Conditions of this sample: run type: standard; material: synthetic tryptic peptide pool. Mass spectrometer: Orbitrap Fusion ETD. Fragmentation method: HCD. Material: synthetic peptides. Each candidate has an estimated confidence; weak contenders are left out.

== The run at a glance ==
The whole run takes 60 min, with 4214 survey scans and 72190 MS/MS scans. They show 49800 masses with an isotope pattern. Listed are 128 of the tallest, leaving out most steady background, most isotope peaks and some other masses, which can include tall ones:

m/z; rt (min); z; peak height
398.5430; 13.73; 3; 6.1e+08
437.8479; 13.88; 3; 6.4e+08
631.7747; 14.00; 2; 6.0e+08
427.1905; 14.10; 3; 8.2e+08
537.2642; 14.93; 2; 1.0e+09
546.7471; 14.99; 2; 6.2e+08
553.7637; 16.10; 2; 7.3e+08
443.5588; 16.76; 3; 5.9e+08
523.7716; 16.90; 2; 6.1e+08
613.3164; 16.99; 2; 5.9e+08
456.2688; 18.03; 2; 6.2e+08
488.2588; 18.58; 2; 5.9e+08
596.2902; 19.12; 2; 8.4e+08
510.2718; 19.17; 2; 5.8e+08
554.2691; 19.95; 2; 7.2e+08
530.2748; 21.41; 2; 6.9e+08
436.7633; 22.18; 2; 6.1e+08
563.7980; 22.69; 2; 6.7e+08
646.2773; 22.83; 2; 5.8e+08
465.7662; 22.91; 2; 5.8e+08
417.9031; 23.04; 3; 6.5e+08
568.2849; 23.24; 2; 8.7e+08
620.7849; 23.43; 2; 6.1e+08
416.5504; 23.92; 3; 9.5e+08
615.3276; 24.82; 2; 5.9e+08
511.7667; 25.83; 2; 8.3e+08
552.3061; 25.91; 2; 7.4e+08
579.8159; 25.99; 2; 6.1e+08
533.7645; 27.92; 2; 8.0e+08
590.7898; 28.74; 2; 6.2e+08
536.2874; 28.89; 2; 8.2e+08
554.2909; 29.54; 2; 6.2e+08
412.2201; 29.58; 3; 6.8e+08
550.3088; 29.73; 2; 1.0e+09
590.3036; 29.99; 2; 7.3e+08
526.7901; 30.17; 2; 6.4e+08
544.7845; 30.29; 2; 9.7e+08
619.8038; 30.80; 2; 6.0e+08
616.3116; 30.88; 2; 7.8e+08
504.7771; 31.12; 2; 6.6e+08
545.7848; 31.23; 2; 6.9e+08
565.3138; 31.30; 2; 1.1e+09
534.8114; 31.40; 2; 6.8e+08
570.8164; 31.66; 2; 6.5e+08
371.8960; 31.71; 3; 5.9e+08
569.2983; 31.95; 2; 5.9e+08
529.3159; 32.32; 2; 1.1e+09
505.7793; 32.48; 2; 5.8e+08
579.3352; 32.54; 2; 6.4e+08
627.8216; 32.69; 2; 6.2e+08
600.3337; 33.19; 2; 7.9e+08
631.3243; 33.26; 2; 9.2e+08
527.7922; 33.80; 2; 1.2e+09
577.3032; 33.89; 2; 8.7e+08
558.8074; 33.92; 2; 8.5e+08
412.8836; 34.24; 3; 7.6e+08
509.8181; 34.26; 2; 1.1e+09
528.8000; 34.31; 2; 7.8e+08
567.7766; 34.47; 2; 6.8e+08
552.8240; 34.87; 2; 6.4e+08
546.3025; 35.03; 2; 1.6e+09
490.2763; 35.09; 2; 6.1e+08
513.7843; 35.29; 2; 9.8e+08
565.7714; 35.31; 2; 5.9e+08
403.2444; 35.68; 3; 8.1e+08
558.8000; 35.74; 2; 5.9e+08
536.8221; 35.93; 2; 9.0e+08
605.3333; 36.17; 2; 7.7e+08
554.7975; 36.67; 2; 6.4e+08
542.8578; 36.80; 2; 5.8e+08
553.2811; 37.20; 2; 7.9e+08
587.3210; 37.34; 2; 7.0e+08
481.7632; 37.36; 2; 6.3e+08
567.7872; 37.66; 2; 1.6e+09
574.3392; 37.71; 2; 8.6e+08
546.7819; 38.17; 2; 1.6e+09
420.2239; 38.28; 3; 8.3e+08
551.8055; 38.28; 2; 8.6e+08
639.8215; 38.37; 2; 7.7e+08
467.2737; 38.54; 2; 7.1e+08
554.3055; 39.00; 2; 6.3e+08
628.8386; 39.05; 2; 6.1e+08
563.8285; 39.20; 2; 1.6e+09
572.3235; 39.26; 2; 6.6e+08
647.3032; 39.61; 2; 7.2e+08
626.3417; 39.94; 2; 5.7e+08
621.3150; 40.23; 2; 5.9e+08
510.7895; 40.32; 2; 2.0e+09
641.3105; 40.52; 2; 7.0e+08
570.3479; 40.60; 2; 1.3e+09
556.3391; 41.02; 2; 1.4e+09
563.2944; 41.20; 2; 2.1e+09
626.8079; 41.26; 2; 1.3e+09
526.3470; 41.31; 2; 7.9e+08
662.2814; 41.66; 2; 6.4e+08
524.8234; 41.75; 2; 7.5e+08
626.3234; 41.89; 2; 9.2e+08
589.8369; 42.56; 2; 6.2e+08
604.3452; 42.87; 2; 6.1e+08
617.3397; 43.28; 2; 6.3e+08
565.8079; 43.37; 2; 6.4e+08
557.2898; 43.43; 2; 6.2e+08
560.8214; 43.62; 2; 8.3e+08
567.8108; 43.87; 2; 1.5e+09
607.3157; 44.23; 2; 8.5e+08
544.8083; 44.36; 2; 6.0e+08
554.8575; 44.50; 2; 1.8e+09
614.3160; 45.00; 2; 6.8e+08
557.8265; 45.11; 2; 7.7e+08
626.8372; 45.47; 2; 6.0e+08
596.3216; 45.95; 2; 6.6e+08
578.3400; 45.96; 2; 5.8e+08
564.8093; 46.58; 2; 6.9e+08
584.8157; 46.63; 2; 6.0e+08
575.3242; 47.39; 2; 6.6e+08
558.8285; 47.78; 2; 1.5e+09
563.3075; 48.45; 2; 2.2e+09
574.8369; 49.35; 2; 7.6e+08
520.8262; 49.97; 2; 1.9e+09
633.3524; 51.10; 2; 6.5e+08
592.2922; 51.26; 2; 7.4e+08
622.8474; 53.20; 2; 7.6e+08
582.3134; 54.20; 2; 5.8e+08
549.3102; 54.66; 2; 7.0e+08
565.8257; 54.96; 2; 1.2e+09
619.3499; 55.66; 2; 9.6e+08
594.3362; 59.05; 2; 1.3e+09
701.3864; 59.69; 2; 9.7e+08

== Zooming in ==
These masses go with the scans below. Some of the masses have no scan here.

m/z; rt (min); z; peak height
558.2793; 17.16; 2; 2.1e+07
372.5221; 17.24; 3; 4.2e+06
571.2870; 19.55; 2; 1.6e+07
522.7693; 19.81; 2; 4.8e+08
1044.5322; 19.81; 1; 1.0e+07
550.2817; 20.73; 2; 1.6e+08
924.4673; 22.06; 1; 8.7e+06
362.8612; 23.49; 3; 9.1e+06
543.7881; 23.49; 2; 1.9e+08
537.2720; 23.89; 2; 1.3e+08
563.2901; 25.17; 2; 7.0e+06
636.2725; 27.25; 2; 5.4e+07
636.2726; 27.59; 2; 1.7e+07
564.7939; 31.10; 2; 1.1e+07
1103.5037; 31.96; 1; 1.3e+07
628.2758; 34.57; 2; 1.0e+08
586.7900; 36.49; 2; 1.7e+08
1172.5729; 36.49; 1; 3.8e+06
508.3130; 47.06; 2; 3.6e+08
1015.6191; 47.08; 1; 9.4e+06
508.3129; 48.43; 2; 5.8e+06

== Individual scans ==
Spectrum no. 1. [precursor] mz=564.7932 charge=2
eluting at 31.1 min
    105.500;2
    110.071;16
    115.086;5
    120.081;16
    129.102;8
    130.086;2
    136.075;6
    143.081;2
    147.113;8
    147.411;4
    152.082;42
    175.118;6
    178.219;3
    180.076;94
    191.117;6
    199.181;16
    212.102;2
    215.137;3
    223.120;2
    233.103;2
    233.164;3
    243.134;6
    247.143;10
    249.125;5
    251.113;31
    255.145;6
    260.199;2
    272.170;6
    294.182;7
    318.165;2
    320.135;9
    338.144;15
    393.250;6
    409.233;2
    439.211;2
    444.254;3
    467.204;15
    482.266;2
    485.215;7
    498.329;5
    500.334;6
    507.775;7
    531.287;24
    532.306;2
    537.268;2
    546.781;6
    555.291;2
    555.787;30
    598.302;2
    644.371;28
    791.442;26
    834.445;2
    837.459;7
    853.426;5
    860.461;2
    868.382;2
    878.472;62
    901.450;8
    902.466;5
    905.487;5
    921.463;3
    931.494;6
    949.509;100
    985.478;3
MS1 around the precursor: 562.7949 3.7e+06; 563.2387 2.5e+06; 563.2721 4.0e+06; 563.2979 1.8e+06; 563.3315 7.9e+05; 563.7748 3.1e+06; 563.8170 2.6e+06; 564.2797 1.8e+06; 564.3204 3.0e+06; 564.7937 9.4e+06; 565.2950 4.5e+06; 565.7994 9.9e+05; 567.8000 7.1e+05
Annotated peaks: [(175.12, "y1 +R"), (272.17, "y2 +P"), (444.25, "y4 +AT"), (531.29, "y5 +S"), (644.37, "y6 +L"), (791.44, "y7 +F"), (878.47, "y8 +S"), (949.51, "y9 +A"), (180.08, "b1 +[+42.0106]-H"), (251.11, "b2 +A"), (338.14, "b3 +S"), (485.22, "b4 +F"), (598.30, "b5 +L"), (255.15, "y2-NH3"), (860.46, "y8-H2O"), (931.49, "y9-H2O"), (233.10, "b2-H2O"), (320.14, "b3-H2O"), (467.20, "b4-H2O"), (152.08, "a1"), (223.12, "a2"), (555.79, "p-H2O^2"), (110.07, "imm(H)"), (120.08, "imm(F)")]
Call: [+42.0106]-HASFLSATPR - 0.90

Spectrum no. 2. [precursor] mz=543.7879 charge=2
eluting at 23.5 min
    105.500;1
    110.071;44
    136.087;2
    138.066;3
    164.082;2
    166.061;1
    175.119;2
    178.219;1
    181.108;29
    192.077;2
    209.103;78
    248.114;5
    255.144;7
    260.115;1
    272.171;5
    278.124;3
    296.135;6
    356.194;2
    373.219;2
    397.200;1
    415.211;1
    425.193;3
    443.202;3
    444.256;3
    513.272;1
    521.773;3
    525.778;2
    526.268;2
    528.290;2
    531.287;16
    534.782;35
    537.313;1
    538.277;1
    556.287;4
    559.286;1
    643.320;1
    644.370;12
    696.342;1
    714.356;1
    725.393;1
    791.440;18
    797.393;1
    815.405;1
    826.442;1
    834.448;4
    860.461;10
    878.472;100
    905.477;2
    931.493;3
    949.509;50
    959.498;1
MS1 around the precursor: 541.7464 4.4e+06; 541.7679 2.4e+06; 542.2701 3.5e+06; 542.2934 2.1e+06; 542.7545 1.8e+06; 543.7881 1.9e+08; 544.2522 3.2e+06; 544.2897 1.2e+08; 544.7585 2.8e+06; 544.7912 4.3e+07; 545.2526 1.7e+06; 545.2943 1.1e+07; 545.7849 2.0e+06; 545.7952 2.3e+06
Against scan 1, this peptide measures about 42.01 Da lighter. The peaks in common include that scan's y1, y2, y4, y5, y6, y7, y8 and y9. Shifted by that mass: that scan's b2 to 209.10, b3 to 296.14, b4 to 443.20, b5 to 556.29.
Annotated peaks: [(175.12, "y1 +R"), (272.17, "y2 +P"), (373.22, "y3 +T"), (444.26, "y4 +A"), (531.29, "y5 +S"), (644.37, "y6 +L"), (791.44, "y7 +F"), (878.47, "y8 +S"), (949.51, "y9 +A"), (209.10, "b2 +HA"), (296.14, "b3 +S"), (443.20, "b4 +F"), (556.29, "b5 +L"), (643.32, "b6 +S"), (714.36, "b7 +A"), (815.41, "b8 +T"), (255.14, "y2-NH3"), (356.19, "y3-NH3"), (860.46, "y8-H2O"), (931.49, "y9-H2O"), (278.12, "b3-H2O"), (425.19, "b4-H2O"), (538.28, "b5-H2O"), (696.34, "b7-H2O"), (797.39, "b8-H2O"), (181.11, "a2"), (415.21, "a4"), (528.29, "a5"), (534.78, "p-H2O^2"), (110.07, "imm(H)")]
Call: HASFLSATPR - 0.99

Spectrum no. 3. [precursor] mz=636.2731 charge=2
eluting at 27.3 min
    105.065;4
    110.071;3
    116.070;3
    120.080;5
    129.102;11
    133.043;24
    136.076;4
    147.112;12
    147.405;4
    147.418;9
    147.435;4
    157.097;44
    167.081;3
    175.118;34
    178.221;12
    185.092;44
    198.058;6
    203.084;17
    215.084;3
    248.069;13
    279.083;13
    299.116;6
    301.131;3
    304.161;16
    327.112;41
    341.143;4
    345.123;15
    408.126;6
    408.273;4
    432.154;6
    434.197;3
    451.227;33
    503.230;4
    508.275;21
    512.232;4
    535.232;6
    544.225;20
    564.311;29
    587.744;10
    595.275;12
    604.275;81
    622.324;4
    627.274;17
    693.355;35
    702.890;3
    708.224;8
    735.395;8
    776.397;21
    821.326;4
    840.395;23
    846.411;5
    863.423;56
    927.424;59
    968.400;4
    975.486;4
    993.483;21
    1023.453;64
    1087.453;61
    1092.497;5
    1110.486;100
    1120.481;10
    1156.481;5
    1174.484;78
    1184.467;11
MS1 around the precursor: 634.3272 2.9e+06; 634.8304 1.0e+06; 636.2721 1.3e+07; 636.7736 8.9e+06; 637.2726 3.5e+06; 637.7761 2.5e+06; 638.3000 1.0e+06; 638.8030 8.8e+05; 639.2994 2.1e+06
Annotated peaks: [(175.12, "y1 +R"), (304.16, "y2 +E"), (451.23, "y3 +F"), (564.31, "y4 +L"), (693.36, "y5 +E"), (840.40, "y6 +M[+15.9949]"), (927.42, "y7 +S"), (1087.45, "y8 +C[+57.0215]"), (544.23, "y8^2"), (1174.48, "y9 +S"), (587.74, "y9^2"), (185.09, "b2 +PS"), (345.12, "b3 +C[+57.0215]"), (432.15, "b4 +S"), (708.22, "b6 +M[+15.9949]E"), (821.33, "b7 +L"), (434.20, "y3-NH3"), (776.40, "y6-CH4SO"), (863.42, "y7-CH4SO"), (1023.45, "y8-CH4SO"), (512.23, "y8-CH4SO^2"), (535.23, "y8-H2O^2"), (1110.49, "y9-CH4SO"), (1156.48, "y9-H2O"), (167.08, "b2-H2O"), (327.11, "b3-H2O"), (157.10, "a2"), (604.28, "p-CH4SO^2"), (627.27, "p-H2O^2"), (248.07, "int SC[+57.0215]"), (120.08, "imm(F)"), (133.04, "imm(C(cam))")]
Call: PSC[+57.0215]SM[+15.9949]ELFER - 0.99

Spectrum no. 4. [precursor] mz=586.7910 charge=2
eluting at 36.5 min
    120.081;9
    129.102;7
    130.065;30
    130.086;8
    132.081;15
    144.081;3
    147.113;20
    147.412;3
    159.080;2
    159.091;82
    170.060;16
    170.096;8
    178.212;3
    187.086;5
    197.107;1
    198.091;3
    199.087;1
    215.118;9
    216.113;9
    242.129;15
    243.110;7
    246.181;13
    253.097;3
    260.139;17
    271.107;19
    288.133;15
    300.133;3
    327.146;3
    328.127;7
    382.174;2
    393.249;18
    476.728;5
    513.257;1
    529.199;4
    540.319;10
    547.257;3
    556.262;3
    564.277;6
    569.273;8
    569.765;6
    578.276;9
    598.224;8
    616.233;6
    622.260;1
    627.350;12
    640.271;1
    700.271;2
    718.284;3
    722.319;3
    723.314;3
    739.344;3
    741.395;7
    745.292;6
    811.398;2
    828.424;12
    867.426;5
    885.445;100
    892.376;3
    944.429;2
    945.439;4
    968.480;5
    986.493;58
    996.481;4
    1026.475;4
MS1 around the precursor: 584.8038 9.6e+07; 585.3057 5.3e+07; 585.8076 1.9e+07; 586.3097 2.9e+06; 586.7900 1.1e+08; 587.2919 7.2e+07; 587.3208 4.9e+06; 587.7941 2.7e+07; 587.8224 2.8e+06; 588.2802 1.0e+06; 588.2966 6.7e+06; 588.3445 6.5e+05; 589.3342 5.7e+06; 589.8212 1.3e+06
Annotated peaks: [(147.11, "y1 +K"), (246.18, "y2 +V"), (393.25, "y3 +F"), (540.32, "y4 +F"), (627.35, "y5 +S"), (741.40, "y6 +N"), (828.42, "y7 +S"), (885.45, "y8 +G"), (986.49, "y9 +T"), (288.13, "b2 +WT"), (1026.48, "b9"), (129.10, "y1-H2O"), (130.09, "y1-NH3"), (811.40, "y7-NH3"), (968.48, "y9-H2O"), (327.15, "b3-H2O"), (529.20, "b5-NH3"), (616.23, "b6-NH3"), (260.14, "a2"), (578.28, "p-NH3^2"), (159.08, "int TG"), (382.17, "int SFF"), (120.08, "imm(F)"), (159.09, "imm(W)")]
Call: WTGSNSFFVK - 0.99

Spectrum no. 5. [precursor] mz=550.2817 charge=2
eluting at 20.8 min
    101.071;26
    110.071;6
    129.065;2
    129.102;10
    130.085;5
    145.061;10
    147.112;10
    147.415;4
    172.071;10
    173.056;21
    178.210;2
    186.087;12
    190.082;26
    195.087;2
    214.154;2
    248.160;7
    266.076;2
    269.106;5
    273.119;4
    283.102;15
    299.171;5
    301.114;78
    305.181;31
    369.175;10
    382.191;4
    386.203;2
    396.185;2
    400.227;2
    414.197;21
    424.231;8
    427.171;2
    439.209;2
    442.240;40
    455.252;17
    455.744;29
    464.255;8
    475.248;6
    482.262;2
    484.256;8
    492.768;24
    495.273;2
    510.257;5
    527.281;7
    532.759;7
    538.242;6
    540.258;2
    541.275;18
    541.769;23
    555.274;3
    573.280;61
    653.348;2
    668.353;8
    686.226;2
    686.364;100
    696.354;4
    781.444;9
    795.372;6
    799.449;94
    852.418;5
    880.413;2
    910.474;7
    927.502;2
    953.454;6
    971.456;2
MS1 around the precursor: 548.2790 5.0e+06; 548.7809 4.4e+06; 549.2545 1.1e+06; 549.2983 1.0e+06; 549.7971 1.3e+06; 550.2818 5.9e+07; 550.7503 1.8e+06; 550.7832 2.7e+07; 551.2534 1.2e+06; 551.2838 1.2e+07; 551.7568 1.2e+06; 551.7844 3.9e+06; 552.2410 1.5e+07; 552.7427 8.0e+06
Annotated peaks: [(147.11, "y1 +K"), (248.16, "y2 +T"), (305.18, "y3 +G"), (442.24, "y4 +H"), (573.28, "y5 +M"), (686.36, "y6 +L"), (799.45, "y7 +L"), (400.23, "y7^2"), (927.50, "y8 +Q"), (464.26, "y8^2"), (492.77, "y9^2 +G"), (173.06, "b2 +DG"), (301.11, "b3 +Q"), (414.20, "b4 +L"), (527.28, "b5 +L"), (795.37, "b7 +MH"), (953.45, "b9 +GT"), (129.10, "y1-H2O"), (130.09, "y1-NH3"), (424.23, "y4-H2O"), (555.27, "y5-H2O"), (668.35, "y6-H2O"), (781.44, "y7-H2O"), (910.47, "y8-NH3"), (455.25, "y8-H2O^2"), (455.74, "y8-NH3^2"), (484.26, "y9-NH3^2"), (283.10, "b3-H2O"), (396.19, "b4-H2O"), (510.26, "b5-NH3"), (145.06, "a2"), (273.12, "a3"), (386.20, "a4"), (541.28, "p-H2O^2"), (541.77, "p-NH3^2"), (186.09, "int GQ"), (195.09, "int HG"), (269.11, "int MH"), (299.17, "int GQL"), (382.19, "int LMH"), (427.17, "int MHGT"), (439.21, "int LMHG"), (495.27, "int LLMH"), (101.07, "imm(Q)"), (110.07, "imm(H)")]
Call: DGQLLMHGTK - 0.99

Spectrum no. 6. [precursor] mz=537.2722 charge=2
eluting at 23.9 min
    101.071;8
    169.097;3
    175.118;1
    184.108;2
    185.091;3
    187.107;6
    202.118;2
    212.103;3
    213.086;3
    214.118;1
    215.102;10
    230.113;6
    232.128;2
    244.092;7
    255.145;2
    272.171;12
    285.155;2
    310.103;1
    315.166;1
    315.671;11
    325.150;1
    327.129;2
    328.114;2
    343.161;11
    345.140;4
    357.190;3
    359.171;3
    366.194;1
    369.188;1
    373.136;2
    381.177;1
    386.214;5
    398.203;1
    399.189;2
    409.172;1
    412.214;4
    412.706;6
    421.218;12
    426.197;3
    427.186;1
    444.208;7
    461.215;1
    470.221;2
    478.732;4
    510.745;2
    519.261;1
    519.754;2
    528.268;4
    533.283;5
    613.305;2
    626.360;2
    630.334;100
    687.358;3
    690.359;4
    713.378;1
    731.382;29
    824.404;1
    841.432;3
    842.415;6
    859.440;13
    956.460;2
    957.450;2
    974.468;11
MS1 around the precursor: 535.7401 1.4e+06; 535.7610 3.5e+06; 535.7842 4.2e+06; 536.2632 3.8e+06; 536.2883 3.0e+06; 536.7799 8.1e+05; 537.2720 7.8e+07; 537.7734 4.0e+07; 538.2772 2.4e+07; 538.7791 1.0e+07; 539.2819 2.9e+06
Annotated peaks: [(175.12, "y1 +R"), (272.17, "y2 +P"), (386.21, "y3 +N"), (533.28, "y4 +F"), (630.33, "y5 +P"), (315.67, "y5^2"), (731.38, "y6 +T"), (366.19, "y6^2"), (859.44, "y7 +Q"), (974.47, "y8 +D"), (215.10, "b2 +VD"), (343.16, "b3 +Q"), (444.21, "b4 +T"), (255.15, "y2-NH3"), (369.19, "y3-NH3"), (613.31, "y5-NH3"), (713.38, "y6-H2O"), (357.19, "y6-H2O^2"), (841.43, "y7-H2O"), (842.42, "y7-NH3"), (421.22, "y7-H2O^2"), (956.46, "y8-H2O"), (957.45, "y8-NH3"), (478.73, "y8-H2O^2"), (325.15, "b3-H2O"), (426.20, "b4-H2O"), (427.19, "b4-NH3"), (187.11, "a2"), (315.17, "a3"), (528.27, "p-H2O^2"), (184.11, "int NP-CO"), (202.12, "int QT-CO"), (212.10, "int NP"), (230.11, "int QT"), (244.09, "int DQ"), (327.13, "int DQT-H2O"), (345.14, "int DQT"), (359.17, "int PFN"), (101.07, "imm(Q)")]
Call: VDQTPFNPR - 0.99

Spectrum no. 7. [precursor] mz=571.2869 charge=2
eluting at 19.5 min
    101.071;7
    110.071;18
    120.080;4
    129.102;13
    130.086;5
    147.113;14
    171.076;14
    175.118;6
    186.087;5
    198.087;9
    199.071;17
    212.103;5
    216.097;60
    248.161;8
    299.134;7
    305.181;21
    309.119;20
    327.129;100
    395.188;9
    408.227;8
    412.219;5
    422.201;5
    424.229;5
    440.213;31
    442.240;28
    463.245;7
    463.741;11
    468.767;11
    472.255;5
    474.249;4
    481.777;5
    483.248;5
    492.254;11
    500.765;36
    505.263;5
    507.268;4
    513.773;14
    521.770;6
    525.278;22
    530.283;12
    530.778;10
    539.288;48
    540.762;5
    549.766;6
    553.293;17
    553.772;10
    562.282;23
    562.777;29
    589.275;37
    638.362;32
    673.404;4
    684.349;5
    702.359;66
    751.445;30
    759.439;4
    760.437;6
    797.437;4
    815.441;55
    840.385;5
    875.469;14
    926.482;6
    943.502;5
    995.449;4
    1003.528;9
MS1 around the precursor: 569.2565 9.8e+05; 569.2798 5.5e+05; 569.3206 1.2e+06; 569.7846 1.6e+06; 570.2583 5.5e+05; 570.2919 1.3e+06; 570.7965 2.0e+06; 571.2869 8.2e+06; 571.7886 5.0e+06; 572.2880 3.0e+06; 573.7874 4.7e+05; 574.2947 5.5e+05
Against scan 5, this peptide measures about 42.01 Da heavier. Recurring here: scan 5's y1, y2, y3 and y4.
Annotated peaks: [(147.11, "y1 +K"), (248.16, "y2 +T"), (305.18, "y3 +G"), (442.24, "y4 +H"), (589.28, "y5 +M[+15.9949]"), (702.36, "y6 +L"), (815.44, "y7 +L"), (408.23, "y7^2"), (943.50, "y8 +Q"), (472.26, "y8^2"), (500.77, "y9^2 +G"), (199.07, "b2 +[+26.0157]-DG"), (327.13, "b3 +Q"), (440.21, "b4 +L"), (553.29, "b5 +L"), (129.10, "y1-H2O"), (130.09, "y1-NH3"), (424.23, "y4-H2O"), (525.28, "y5-CH4SO"), (638.36, "y6-CH4SO"), (684.35, "y6-H2O"), (751.45, "y7-CH4SO"), (797.44, "y7-H2O"), (926.48, "y8-NH3"), (463.25, "y8-H2O^2"), (463.74, "y8-NH3^2"), (468.77, "y9-CH4SO^2"), (492.25, "y9-NH3^2"), (309.12, "b3-H2O"), (422.20, "b4-H2O"), (171.08, "a2"), (299.13, "a3"), (412.22, "a4"), (539.29, "p-CH4SO^2"), (562.28, "p-H2O^2"), (562.78, "p-NH3^2"), (186.09, "int GQ"), (101.07, "imm(Q)"), (110.07, "imm(H)")]
Call: [+26.0157]-DGQLLM[+15.9949]HGTK - 0.85; none of these - 0.15

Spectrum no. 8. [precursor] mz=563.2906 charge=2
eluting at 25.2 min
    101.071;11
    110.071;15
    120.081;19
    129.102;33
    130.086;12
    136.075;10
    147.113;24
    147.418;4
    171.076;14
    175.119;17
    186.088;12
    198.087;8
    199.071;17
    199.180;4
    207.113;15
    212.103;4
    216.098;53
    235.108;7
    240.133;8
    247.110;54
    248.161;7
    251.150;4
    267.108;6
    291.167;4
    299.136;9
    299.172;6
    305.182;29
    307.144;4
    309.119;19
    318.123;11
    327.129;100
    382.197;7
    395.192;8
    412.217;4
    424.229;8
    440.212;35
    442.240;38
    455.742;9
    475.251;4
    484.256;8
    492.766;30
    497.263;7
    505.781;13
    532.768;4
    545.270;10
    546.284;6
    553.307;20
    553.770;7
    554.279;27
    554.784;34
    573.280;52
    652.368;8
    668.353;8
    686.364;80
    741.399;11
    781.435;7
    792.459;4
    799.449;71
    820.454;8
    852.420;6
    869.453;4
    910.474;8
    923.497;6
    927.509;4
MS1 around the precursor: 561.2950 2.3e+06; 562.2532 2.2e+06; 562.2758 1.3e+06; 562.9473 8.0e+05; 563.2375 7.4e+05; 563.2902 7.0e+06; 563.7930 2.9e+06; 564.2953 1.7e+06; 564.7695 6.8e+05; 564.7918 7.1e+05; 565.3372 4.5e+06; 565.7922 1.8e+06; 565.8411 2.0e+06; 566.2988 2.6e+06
Against scan 7, this peptide measures about 15.99 Da lighter. Shared peaks include that scan's b2, b3, b4, y1, y2, y3 and y4. Shifted by that mass, divided by the ion's charge: scan 7's y5 to 573.28, y6 to 686.36, y7 to 799.45, y8 to 927.51, y9^2 to 492.77.
Annotated peaks: [(147.11, "y1 +K"), (248.16, "y2 +T"), (305.18, "y3 +G"), (442.24, "y4 +H"), (573.28, "y5 +M"), (686.36, "y6 +L"), (799.45, "y7 +L"), (927.51, "y8 +Q"), (492.77, "y9^2 +G"), (199.07, "b2 +[+26.0157]-DG"), (327.13, "b3 +Q"), (440.21, "b4 +L"), (129.10, "y1-H2O"), (130.09, "y1-NH3"), (424.23, "y4-H2O"), (668.35, "y6-H2O"), (781.44, "y7-H2O"), (910.47, "y8-NH3"), (455.74, "y8-NH3^2"), (484.26, "y9-NH3^2"), (309.12, "b3-H2O"), (171.08, "a2"), (299.14, "a3"), (412.22, "a4"), (554.28, "p-H2O^2"), (186.09, "int GQ"), (299.17, "int GQL"), (382.20, "int LMH"), (101.07, "imm(Q)"), (110.07, "imm(H)"), (554.78, "p-H2O^2 13C")]
Call: [+26.0157]-DGQLLMHGTK - 0.90

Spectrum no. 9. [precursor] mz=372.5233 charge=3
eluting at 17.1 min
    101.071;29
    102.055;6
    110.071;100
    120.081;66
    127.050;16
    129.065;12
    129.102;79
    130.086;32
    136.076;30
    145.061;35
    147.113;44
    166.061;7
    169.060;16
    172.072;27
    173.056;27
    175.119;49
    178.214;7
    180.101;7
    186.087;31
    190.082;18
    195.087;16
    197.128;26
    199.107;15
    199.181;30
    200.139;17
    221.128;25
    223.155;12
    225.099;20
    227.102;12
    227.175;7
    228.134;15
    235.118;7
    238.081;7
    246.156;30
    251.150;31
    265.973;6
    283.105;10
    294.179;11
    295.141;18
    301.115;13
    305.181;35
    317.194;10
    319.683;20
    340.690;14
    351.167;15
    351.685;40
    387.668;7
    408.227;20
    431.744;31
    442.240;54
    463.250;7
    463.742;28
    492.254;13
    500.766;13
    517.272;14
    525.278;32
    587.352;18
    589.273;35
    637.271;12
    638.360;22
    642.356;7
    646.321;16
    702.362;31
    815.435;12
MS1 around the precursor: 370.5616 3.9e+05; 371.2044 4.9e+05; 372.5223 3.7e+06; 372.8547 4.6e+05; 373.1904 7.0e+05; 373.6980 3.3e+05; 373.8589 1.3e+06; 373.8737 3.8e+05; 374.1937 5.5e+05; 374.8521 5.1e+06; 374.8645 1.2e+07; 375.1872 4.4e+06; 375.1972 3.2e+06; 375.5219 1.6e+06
Relative to scan 5, this peptide measures about 16.00 Da heavier. Recurring here: that scan's b2, b3, y1, y3 and y4. Shifted by that mass, divided by the ion's charge: that scan's y5 to 589.27, y6 to 702.36, y7 to 815.44, y7^2 to 408.23, y9^2 to 500.77.
Annotated peaks: [(147.11, "y1 +K"), (305.18, "y3 +GT"), (442.24, "y4 +H"), (589.27, "y5 +M[+15.9949]"), (295.14, "y5^2"), (702.36, "y6 +L"), (351.69, "y6^2"), (815.44, "y7 +L"), (408.23, "y7^2"), (500.77, "y9^2 +GQ"), (173.06, "b2 +DG"), (301.12, "b3 +Q"), (129.10, "y1-H2O"), (130.09, "y1-NH3"), (525.28, "y5-CH4SO"), (638.36, "y6-CH4SO"), (319.68, "y6-CH4SO^2"), (463.25, "y8-H2O^2"), (463.74, "y8-NH3^2"), (492.25, "y9-NH3^2"), (283.11, "b3-H2O"), (145.06, "a2"), (101.07, "imm(Q)"), (110.07, "imm(H)")]
Call: DGQLLM[+15.9949]HGTK - 0.99

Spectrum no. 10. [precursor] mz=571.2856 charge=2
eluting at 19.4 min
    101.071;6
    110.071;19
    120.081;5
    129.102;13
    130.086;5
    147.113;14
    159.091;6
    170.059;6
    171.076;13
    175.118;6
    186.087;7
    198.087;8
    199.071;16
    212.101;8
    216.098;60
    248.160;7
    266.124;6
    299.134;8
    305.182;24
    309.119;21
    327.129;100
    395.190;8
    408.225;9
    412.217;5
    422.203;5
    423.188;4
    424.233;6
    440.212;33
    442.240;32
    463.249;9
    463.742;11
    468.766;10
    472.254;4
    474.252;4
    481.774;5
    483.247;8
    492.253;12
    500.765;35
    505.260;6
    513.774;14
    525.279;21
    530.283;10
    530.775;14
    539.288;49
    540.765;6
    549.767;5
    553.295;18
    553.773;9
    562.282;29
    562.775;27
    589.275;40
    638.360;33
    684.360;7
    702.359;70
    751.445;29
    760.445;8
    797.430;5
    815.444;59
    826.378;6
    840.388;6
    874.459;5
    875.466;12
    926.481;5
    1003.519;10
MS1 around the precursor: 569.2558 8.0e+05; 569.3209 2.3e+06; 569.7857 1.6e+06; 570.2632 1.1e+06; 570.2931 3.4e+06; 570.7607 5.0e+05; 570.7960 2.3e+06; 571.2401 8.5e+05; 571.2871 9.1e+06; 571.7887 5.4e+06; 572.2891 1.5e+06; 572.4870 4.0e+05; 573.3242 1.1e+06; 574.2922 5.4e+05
Same precursor as scan 7 and at about the same time. Shared peaks include scan 7's y3, y4, y5, y6, y7, y7^2, y8^2 and y9^2.
Annotated peaks: [(147.11, "y1 +K"), (248.16, "y2 +T"), (305.18, "y3 +G"), (442.24, "y4 +H"), (589.28, "y5 +M[+15.9949]"), (702.36, "y6 +L"), (815.44, "y7 +L"), (408.23, "y7^2"), (472.25, "y8^2 +Q"), (500.77, "y9^2 +G"), (199.07, "b2 +[+26.0157]-DG"), (327.13, "b3 +Q"), (440.21, "b4 +L"), (553.30, "b5 +L"), (129.10, "y1-H2O"), (130.09, "y1-NH3"), (424.23, "y4-H2O"), (525.28, "y5-CH4SO"), (638.36, "y6-CH4SO"), (751.45, "y7-CH4SO"), (797.43, "y7-H2O"), (926.48, "y8-NH3"), (463.25, "y8-H2O^2"), (463.74, "y8-NH3^2"), (468.77, "y9-CH4SO^2"), (492.25, "y9-NH3^2"), (309.12, "b3-H2O"), (422.20, "b4-H2O"), (423.19, "b4-NH3"), (171.08, "a2"), (299.13, "a3"), (412.22, "a4"), (539.29, "p-CH4SO^2"), (562.28, "p-H2O^2"), (562.78, "p-NH3^2"), (186.09, "int GQ"), (101.07, "imm(Q)"), (110.07, "imm(H)")]
Call: [+26.0157]-DGQLLM[+15.9949]HGTK - 0.80; none of these - 0.20

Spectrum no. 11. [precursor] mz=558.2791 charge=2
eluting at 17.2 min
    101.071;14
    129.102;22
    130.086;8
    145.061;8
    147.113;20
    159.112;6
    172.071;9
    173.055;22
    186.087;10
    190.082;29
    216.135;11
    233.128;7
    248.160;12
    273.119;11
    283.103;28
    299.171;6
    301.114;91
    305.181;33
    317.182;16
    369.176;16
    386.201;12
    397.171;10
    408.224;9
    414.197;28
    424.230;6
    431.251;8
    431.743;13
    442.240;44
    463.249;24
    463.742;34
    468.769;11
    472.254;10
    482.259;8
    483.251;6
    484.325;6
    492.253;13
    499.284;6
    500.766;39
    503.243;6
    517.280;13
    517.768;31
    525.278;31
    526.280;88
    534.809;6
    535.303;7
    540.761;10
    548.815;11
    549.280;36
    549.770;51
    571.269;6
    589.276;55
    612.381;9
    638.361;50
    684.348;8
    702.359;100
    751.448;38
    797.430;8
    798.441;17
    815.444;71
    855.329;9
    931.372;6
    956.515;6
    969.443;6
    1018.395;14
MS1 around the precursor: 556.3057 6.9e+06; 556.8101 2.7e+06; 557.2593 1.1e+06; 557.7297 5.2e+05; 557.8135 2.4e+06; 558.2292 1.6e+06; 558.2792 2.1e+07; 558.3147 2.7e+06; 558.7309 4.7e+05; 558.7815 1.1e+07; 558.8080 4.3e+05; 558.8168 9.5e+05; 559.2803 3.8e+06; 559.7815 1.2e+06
Same neutral mass as scan 9, in a different charge state and at about the same time. The peaks in common include that scan's y1, y3, y4, y5, y6, y7, y7^2 and y9^2.
Annotated peaks: [(147.11, "y1 +K"), (248.16, "y2 +T"), (305.18, "y3 +G"), (442.24, "y4 +H"), (589.28, "y5 +M[+15.9949]"), (702.36, "y6 +L"), (815.44, "y7 +L"), (408.22, "y7^2"), (472.25, "y8^2 +Q"), (500.77, "y9^2 +G"), (173.06, "b2 +DG"), (301.11, "b3 +Q"), (414.20, "b4 +L"), (969.44, "b9"), (129.10, "y1-H2O"), (130.09, "y1-NH3"), (424.23, "y4-H2O"), (525.28, "y5-CH4SO"), (571.27, "y5-H2O"), (638.36, "y6-CH4SO"), (684.35, "y6-H2O"), (751.45, "y7-CH4SO"), (797.43, "y7-H2O"), (463.25, "y8-H2O^2"), (463.74, "y8-NH3^2"), (468.77, "y9-CH4SO^2"), (492.25, "y9-NH3^2"), (283.10, "b3-H2O"), (397.17, "b4-NH3"), (145.06, "a2"), (273.12, "a3"), (386.20, "a4"), (526.28, "p-CH4SO^2"), (549.77, "p-NH3^2"), (186.09, "int GQ"), (299.17, "int GQL"), (101.07, "imm(Q)")]
Call: DGQLLM[+15.9949]HGTK - 0.99

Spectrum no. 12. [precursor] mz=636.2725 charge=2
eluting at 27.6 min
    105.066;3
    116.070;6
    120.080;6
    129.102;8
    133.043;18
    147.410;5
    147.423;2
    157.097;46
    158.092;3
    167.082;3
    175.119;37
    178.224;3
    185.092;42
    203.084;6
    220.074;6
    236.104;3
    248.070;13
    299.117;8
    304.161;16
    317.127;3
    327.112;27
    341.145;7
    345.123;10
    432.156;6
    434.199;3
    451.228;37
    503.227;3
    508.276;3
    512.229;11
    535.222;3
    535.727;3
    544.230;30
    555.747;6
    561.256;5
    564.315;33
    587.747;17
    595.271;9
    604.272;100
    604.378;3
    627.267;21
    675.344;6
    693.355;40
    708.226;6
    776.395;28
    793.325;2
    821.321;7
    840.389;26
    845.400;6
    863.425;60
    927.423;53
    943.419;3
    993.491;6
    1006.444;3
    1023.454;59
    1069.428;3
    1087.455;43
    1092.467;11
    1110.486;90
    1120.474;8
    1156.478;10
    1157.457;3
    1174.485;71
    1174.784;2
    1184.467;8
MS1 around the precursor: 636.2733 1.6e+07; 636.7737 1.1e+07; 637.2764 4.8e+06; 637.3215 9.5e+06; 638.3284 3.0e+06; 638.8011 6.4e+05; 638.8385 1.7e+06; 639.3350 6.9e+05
The same precursor as scan 3 and at about the same time. Shared peaks include that scan's y4, y5, y6, y7, y8, y8^2, y9 and y9^2.
Annotated peaks: [(175.12, "y1 +R"), (304.16, "y2 +E"), (451.23, "y3 +F"), (564.32, "y4 +L"), (693.36, "y5 +E"), (840.39, "y6 +M[+15.9949]"), (927.42, "y7 +S"), (1087.46, "y8 +C[+57.0215]"), (544.23, "y8^2"), (1174.49, "y9 +S"), (587.75, "y9^2"), (185.09, "b2 +PS"), (345.12, "b3 +C[+57.0215]"), (432.16, "b4 +S"), (708.23, "b6 +M[+15.9949]E"), (821.32, "b7 +L"), (158.09, "y1-NH3"), (434.20, "y3-NH3"), (675.34, "y5-H2O"), (776.40, "y6-CH4SO"), (863.43, "y7-CH4SO"), (1023.45, "y8-CH4SO"), (512.23, "y8-CH4SO^2"), (535.22, "y8-H2O^2"), (1110.49, "y9-CH4SO"), (1156.48, "y9-H2O"), (1157.46, "y9-NH3"), (555.75, "y9-CH4SO^2"), (167.08, "b2-H2O"), (327.11, "b3-H2O"), (157.10, "a2"), (317.13, "a3"), (793.33, "a7"), (604.27, "p-CH4SO^2"), (627.27, "p-H2O^2"), (220.07, "int SC[+57.0215]-CO"), (248.07, "int SC[+57.0215]"), (120.08, "imm(F)"), (133.04, "imm(C(cam))"), (535.73, "y8-H2O^2 13C")]
Call: PSC[+57.0215]SM[+15.9949]ELFER - 0.99

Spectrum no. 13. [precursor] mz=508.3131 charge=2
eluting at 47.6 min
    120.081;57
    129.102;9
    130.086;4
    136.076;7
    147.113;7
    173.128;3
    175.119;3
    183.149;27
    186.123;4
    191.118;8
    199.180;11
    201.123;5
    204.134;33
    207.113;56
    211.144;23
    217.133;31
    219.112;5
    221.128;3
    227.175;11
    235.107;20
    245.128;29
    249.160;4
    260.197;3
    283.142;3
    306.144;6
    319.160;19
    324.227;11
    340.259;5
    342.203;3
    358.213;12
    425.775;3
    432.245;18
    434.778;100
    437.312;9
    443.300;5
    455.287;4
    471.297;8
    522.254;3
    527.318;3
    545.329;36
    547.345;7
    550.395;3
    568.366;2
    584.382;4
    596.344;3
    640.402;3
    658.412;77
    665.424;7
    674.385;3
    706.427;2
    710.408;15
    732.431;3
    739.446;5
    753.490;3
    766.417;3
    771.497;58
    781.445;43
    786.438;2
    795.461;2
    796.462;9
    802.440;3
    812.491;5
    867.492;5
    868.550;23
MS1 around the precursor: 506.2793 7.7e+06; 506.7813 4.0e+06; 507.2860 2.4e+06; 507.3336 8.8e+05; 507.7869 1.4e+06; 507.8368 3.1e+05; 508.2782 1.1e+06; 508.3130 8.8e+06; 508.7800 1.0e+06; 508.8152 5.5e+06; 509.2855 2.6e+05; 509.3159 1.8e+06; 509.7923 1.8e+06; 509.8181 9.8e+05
Annotated peaks: [(147.11, "y1 +K"), (204.13, "y2 +G"), (319.16, "y3 +D"), (432.25, "y4 +I"), (545.33, "y5 +L"), (658.41, "y6 +I"), (771.50, "y7 +I"), (868.55, "y8 +P"), (434.78, "y8^2"), (245.13, "b2 +FP"), (358.21, "b3 +I"), (471.30, "b4 +I"), (584.38, "b5 +L"), (812.49, "b7 +ID"), (129.10, "y1-H2O"), (130.09, "y1-NH3"), (186.12, "y2-H2O"), (527.32, "y5-H2O"), (640.40, "y6-H2O"), (753.49, "y7-H2O"), (425.78, "y8-H2O^2"), (217.13, "a2"), (443.30, "a4"), (183.15, "int PI-CO"), (199.18, "int II-CO"), (211.14, "int PI"), (227.18, "int II"), (324.23, "int PII"), (340.26, "int IIL"), (342.20, "int LID"), (437.31, "int PIIL"), (455.29, "int ILID"), (550.40, "int PIILI"), (665.42, "int PIILID"), (120.08, "imm(F)")]
Call: FPIILIDGK - 0.99

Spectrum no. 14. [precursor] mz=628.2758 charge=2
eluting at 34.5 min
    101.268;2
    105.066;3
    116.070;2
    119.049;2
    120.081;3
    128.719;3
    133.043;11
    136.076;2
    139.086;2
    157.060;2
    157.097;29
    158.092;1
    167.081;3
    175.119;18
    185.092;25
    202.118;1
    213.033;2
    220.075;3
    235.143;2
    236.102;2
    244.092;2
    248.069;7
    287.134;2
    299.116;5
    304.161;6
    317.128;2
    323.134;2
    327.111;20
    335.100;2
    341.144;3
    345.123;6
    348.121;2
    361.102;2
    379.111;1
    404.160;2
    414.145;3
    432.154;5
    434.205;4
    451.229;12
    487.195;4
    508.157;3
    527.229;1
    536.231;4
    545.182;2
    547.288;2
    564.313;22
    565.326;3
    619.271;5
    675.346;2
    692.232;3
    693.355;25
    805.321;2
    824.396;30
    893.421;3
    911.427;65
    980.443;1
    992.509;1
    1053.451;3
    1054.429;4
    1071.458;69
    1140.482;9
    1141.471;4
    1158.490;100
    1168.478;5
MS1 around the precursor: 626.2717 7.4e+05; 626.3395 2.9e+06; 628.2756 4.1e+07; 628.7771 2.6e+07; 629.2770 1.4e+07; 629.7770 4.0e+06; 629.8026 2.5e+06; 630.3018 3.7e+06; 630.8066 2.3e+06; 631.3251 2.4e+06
Relative to scan 12, this peptide measures about 15.99 Da lighter. Shared peaks include scan 12's b2, b3, b4, y1, y2, y3, y4 and y5. Moved by the same mass: that scan's b6 to 692.23, b7 to 805.32, y6 to 824.40, y7 to 911.43, y8 to 1071.46.
Annotated peaks: [(175.12, "y1 +R"), (304.16, "y2 +E"), (451.23, "y3 +F"), (564.31, "y4 +L"), (693.36, "y5 +E"), (824.40, "y6 +M"), (911.43, "y7 +S"), (1071.46, "y8 +C[+57.0215]"), (536.23, "y8^2"), (1158.49, "y9 +S"), (185.09, "b2 +PS"), (345.12, "b3 +C[+57.0215]"), (432.15, "b4 +S"), (692.23, "b6 +ME"), (805.32, "b7 +L"), (158.09, "y1-NH3"), (287.13, "y2-NH3"), (434.21, "y3-NH3"), (547.29, "y4-NH3"), (675.35, "y5-H2O"), (893.42, "y7-H2O"), (1053.45, "y8-H2O"), (1054.43, "y8-NH3"), (527.23, "y8-H2O^2"), (1140.48, "y9-H2O"), (1141.47, "y9-NH3"), (167.08, "b2-H2O"), (327.11, "b3-H2O"), (414.15, "b4-H2O"), (545.18, "b5-H2O"), (157.10, "a2"), (317.13, "a3"), (404.16, "a4"), (619.27, "p-H2O^2"), (220.08, "int SC[+57.0215]-CO"), (248.07, "int SC[+57.0215]"), (335.10, "int SC[+57.0215]S"), (348.12, "int SME"), (361.10, "int C[+57.0215]SM-H2O"), (379.11, "int C[+57.0215]SM"), (508.16, "int C[+57.0215]SME"), (120.08, "imm(F)"), (133.04, "imm(C(cam))"), (565.33, "y4 13C")]
Call: PSC[+57.0215]SMELFER - 0.99

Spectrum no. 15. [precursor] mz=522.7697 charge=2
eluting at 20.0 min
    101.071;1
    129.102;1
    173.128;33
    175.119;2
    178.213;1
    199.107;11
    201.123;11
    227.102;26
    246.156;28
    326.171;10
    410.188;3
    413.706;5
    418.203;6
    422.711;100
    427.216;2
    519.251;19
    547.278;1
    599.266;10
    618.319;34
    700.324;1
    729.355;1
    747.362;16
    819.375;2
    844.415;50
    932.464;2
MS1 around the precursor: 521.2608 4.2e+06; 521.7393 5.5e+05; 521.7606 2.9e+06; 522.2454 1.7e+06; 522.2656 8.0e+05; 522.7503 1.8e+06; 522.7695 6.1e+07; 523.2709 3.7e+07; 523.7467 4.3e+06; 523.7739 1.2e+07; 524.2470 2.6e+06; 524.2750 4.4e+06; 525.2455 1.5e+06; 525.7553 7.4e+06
Annotated peaks: [(175.12, "y1 +R"), (246.16, "y2 +A"), (418.20, "y4 +GD"), (519.25, "y5 +T"), (618.32, "y6 +V"), (747.36, "y7 +E"), (844.42, "y8 +P"), (422.71, "y8^2"), (201.12, "b2 +TV"), (427.22, "b4 +PE"), (729.36, "y7-H2O"), (413.71, "y8-H2O^2"), (173.13, "a2"), (199.11, "int PE-CO"), (227.10, "int PE"), (326.17, "int VPE"), (599.27, "int PEVTGD")]
Call: TVPEVTGDAR - 0.99

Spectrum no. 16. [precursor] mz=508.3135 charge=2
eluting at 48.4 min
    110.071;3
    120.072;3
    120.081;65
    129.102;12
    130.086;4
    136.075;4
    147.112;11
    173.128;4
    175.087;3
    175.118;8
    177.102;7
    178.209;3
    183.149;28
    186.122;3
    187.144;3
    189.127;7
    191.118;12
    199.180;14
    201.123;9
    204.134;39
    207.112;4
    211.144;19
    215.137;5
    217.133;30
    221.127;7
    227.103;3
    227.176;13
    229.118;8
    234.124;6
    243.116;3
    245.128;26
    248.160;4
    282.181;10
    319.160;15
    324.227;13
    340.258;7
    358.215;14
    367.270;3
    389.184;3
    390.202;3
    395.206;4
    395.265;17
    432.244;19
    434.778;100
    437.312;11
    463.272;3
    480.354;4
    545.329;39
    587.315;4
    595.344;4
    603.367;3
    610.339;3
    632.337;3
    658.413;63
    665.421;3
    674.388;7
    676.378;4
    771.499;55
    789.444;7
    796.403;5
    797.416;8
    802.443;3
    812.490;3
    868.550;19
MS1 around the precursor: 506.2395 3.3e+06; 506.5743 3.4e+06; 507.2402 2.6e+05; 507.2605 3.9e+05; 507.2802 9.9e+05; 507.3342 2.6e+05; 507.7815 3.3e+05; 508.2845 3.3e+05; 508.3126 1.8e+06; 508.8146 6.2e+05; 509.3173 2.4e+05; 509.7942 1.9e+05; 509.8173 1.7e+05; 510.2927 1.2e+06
The same precursor as scan 13. Recurring here: that scan's y2, y3, y4, y5, y6, y7, y8 and y8^2.
Annotated peaks: [(147.11, "y1 +K"), (204.13, "y2 +G"), (319.16, "y3 +D"), (432.24, "y4 +I"), (545.33, "y5 +L"), (658.41, "y6 +I"), (771.50, "y7 +I"), (868.55, "y8 +P"), (434.78, "y8^2"), (245.13, "b2 +FP"), (358.22, "b3 +I"), (812.49, "b7"), (129.10, "y1-H2O"), (130.09, "y1-NH3"), (186.12, "y2-H2O"), (217.13, "a2"), (183.15, "int PI-CO"), (199.18, "int II-CO"), (201.12, "int ID-CO"), (211.14, "int PI"), (227.18, "int II"), (229.12, "int ID"), (324.23, "int PII"), (340.26, "int IIL"), (437.31, "int PIIL"), (665.42, "int PIILID"), (120.08, "imm(F)")]
Call: FPIILIDGK - 0.99

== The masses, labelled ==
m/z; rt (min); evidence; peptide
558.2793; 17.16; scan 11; DGQLLM[+15.9949]HGTK
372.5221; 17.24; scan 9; DGQLLM[+15.9949]HGTK
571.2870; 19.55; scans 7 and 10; [+26.0157]-DGQLLM[+15.9949]HGTK
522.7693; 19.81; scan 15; TVPEVTGDAR
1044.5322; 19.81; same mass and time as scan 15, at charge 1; TVPEVTGDAR
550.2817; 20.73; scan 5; DGQLLMHGTK
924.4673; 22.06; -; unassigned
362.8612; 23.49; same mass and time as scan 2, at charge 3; HASFLSATPR
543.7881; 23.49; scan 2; HASFLSATPR
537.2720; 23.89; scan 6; VDQTPFNPR
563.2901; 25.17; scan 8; [+26.0157]-DGQLLMHGTK
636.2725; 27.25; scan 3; PSC[+57.0215]SM[+15.9949]ELFER
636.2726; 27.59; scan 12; PSC[+57.0215]SM[+15.9949]ELFER
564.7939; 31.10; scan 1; [+42.0106]-HASFLSATPR
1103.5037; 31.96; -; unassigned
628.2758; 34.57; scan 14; PSC[+57.0215]SMELFER
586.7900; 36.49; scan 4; WTGSNSFFVK
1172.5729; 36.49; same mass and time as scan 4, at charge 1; WTGSNSFFVK
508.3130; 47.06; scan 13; FPIILIDGK
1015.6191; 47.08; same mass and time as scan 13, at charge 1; FPIILIDGK
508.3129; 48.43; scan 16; FPIILIDGK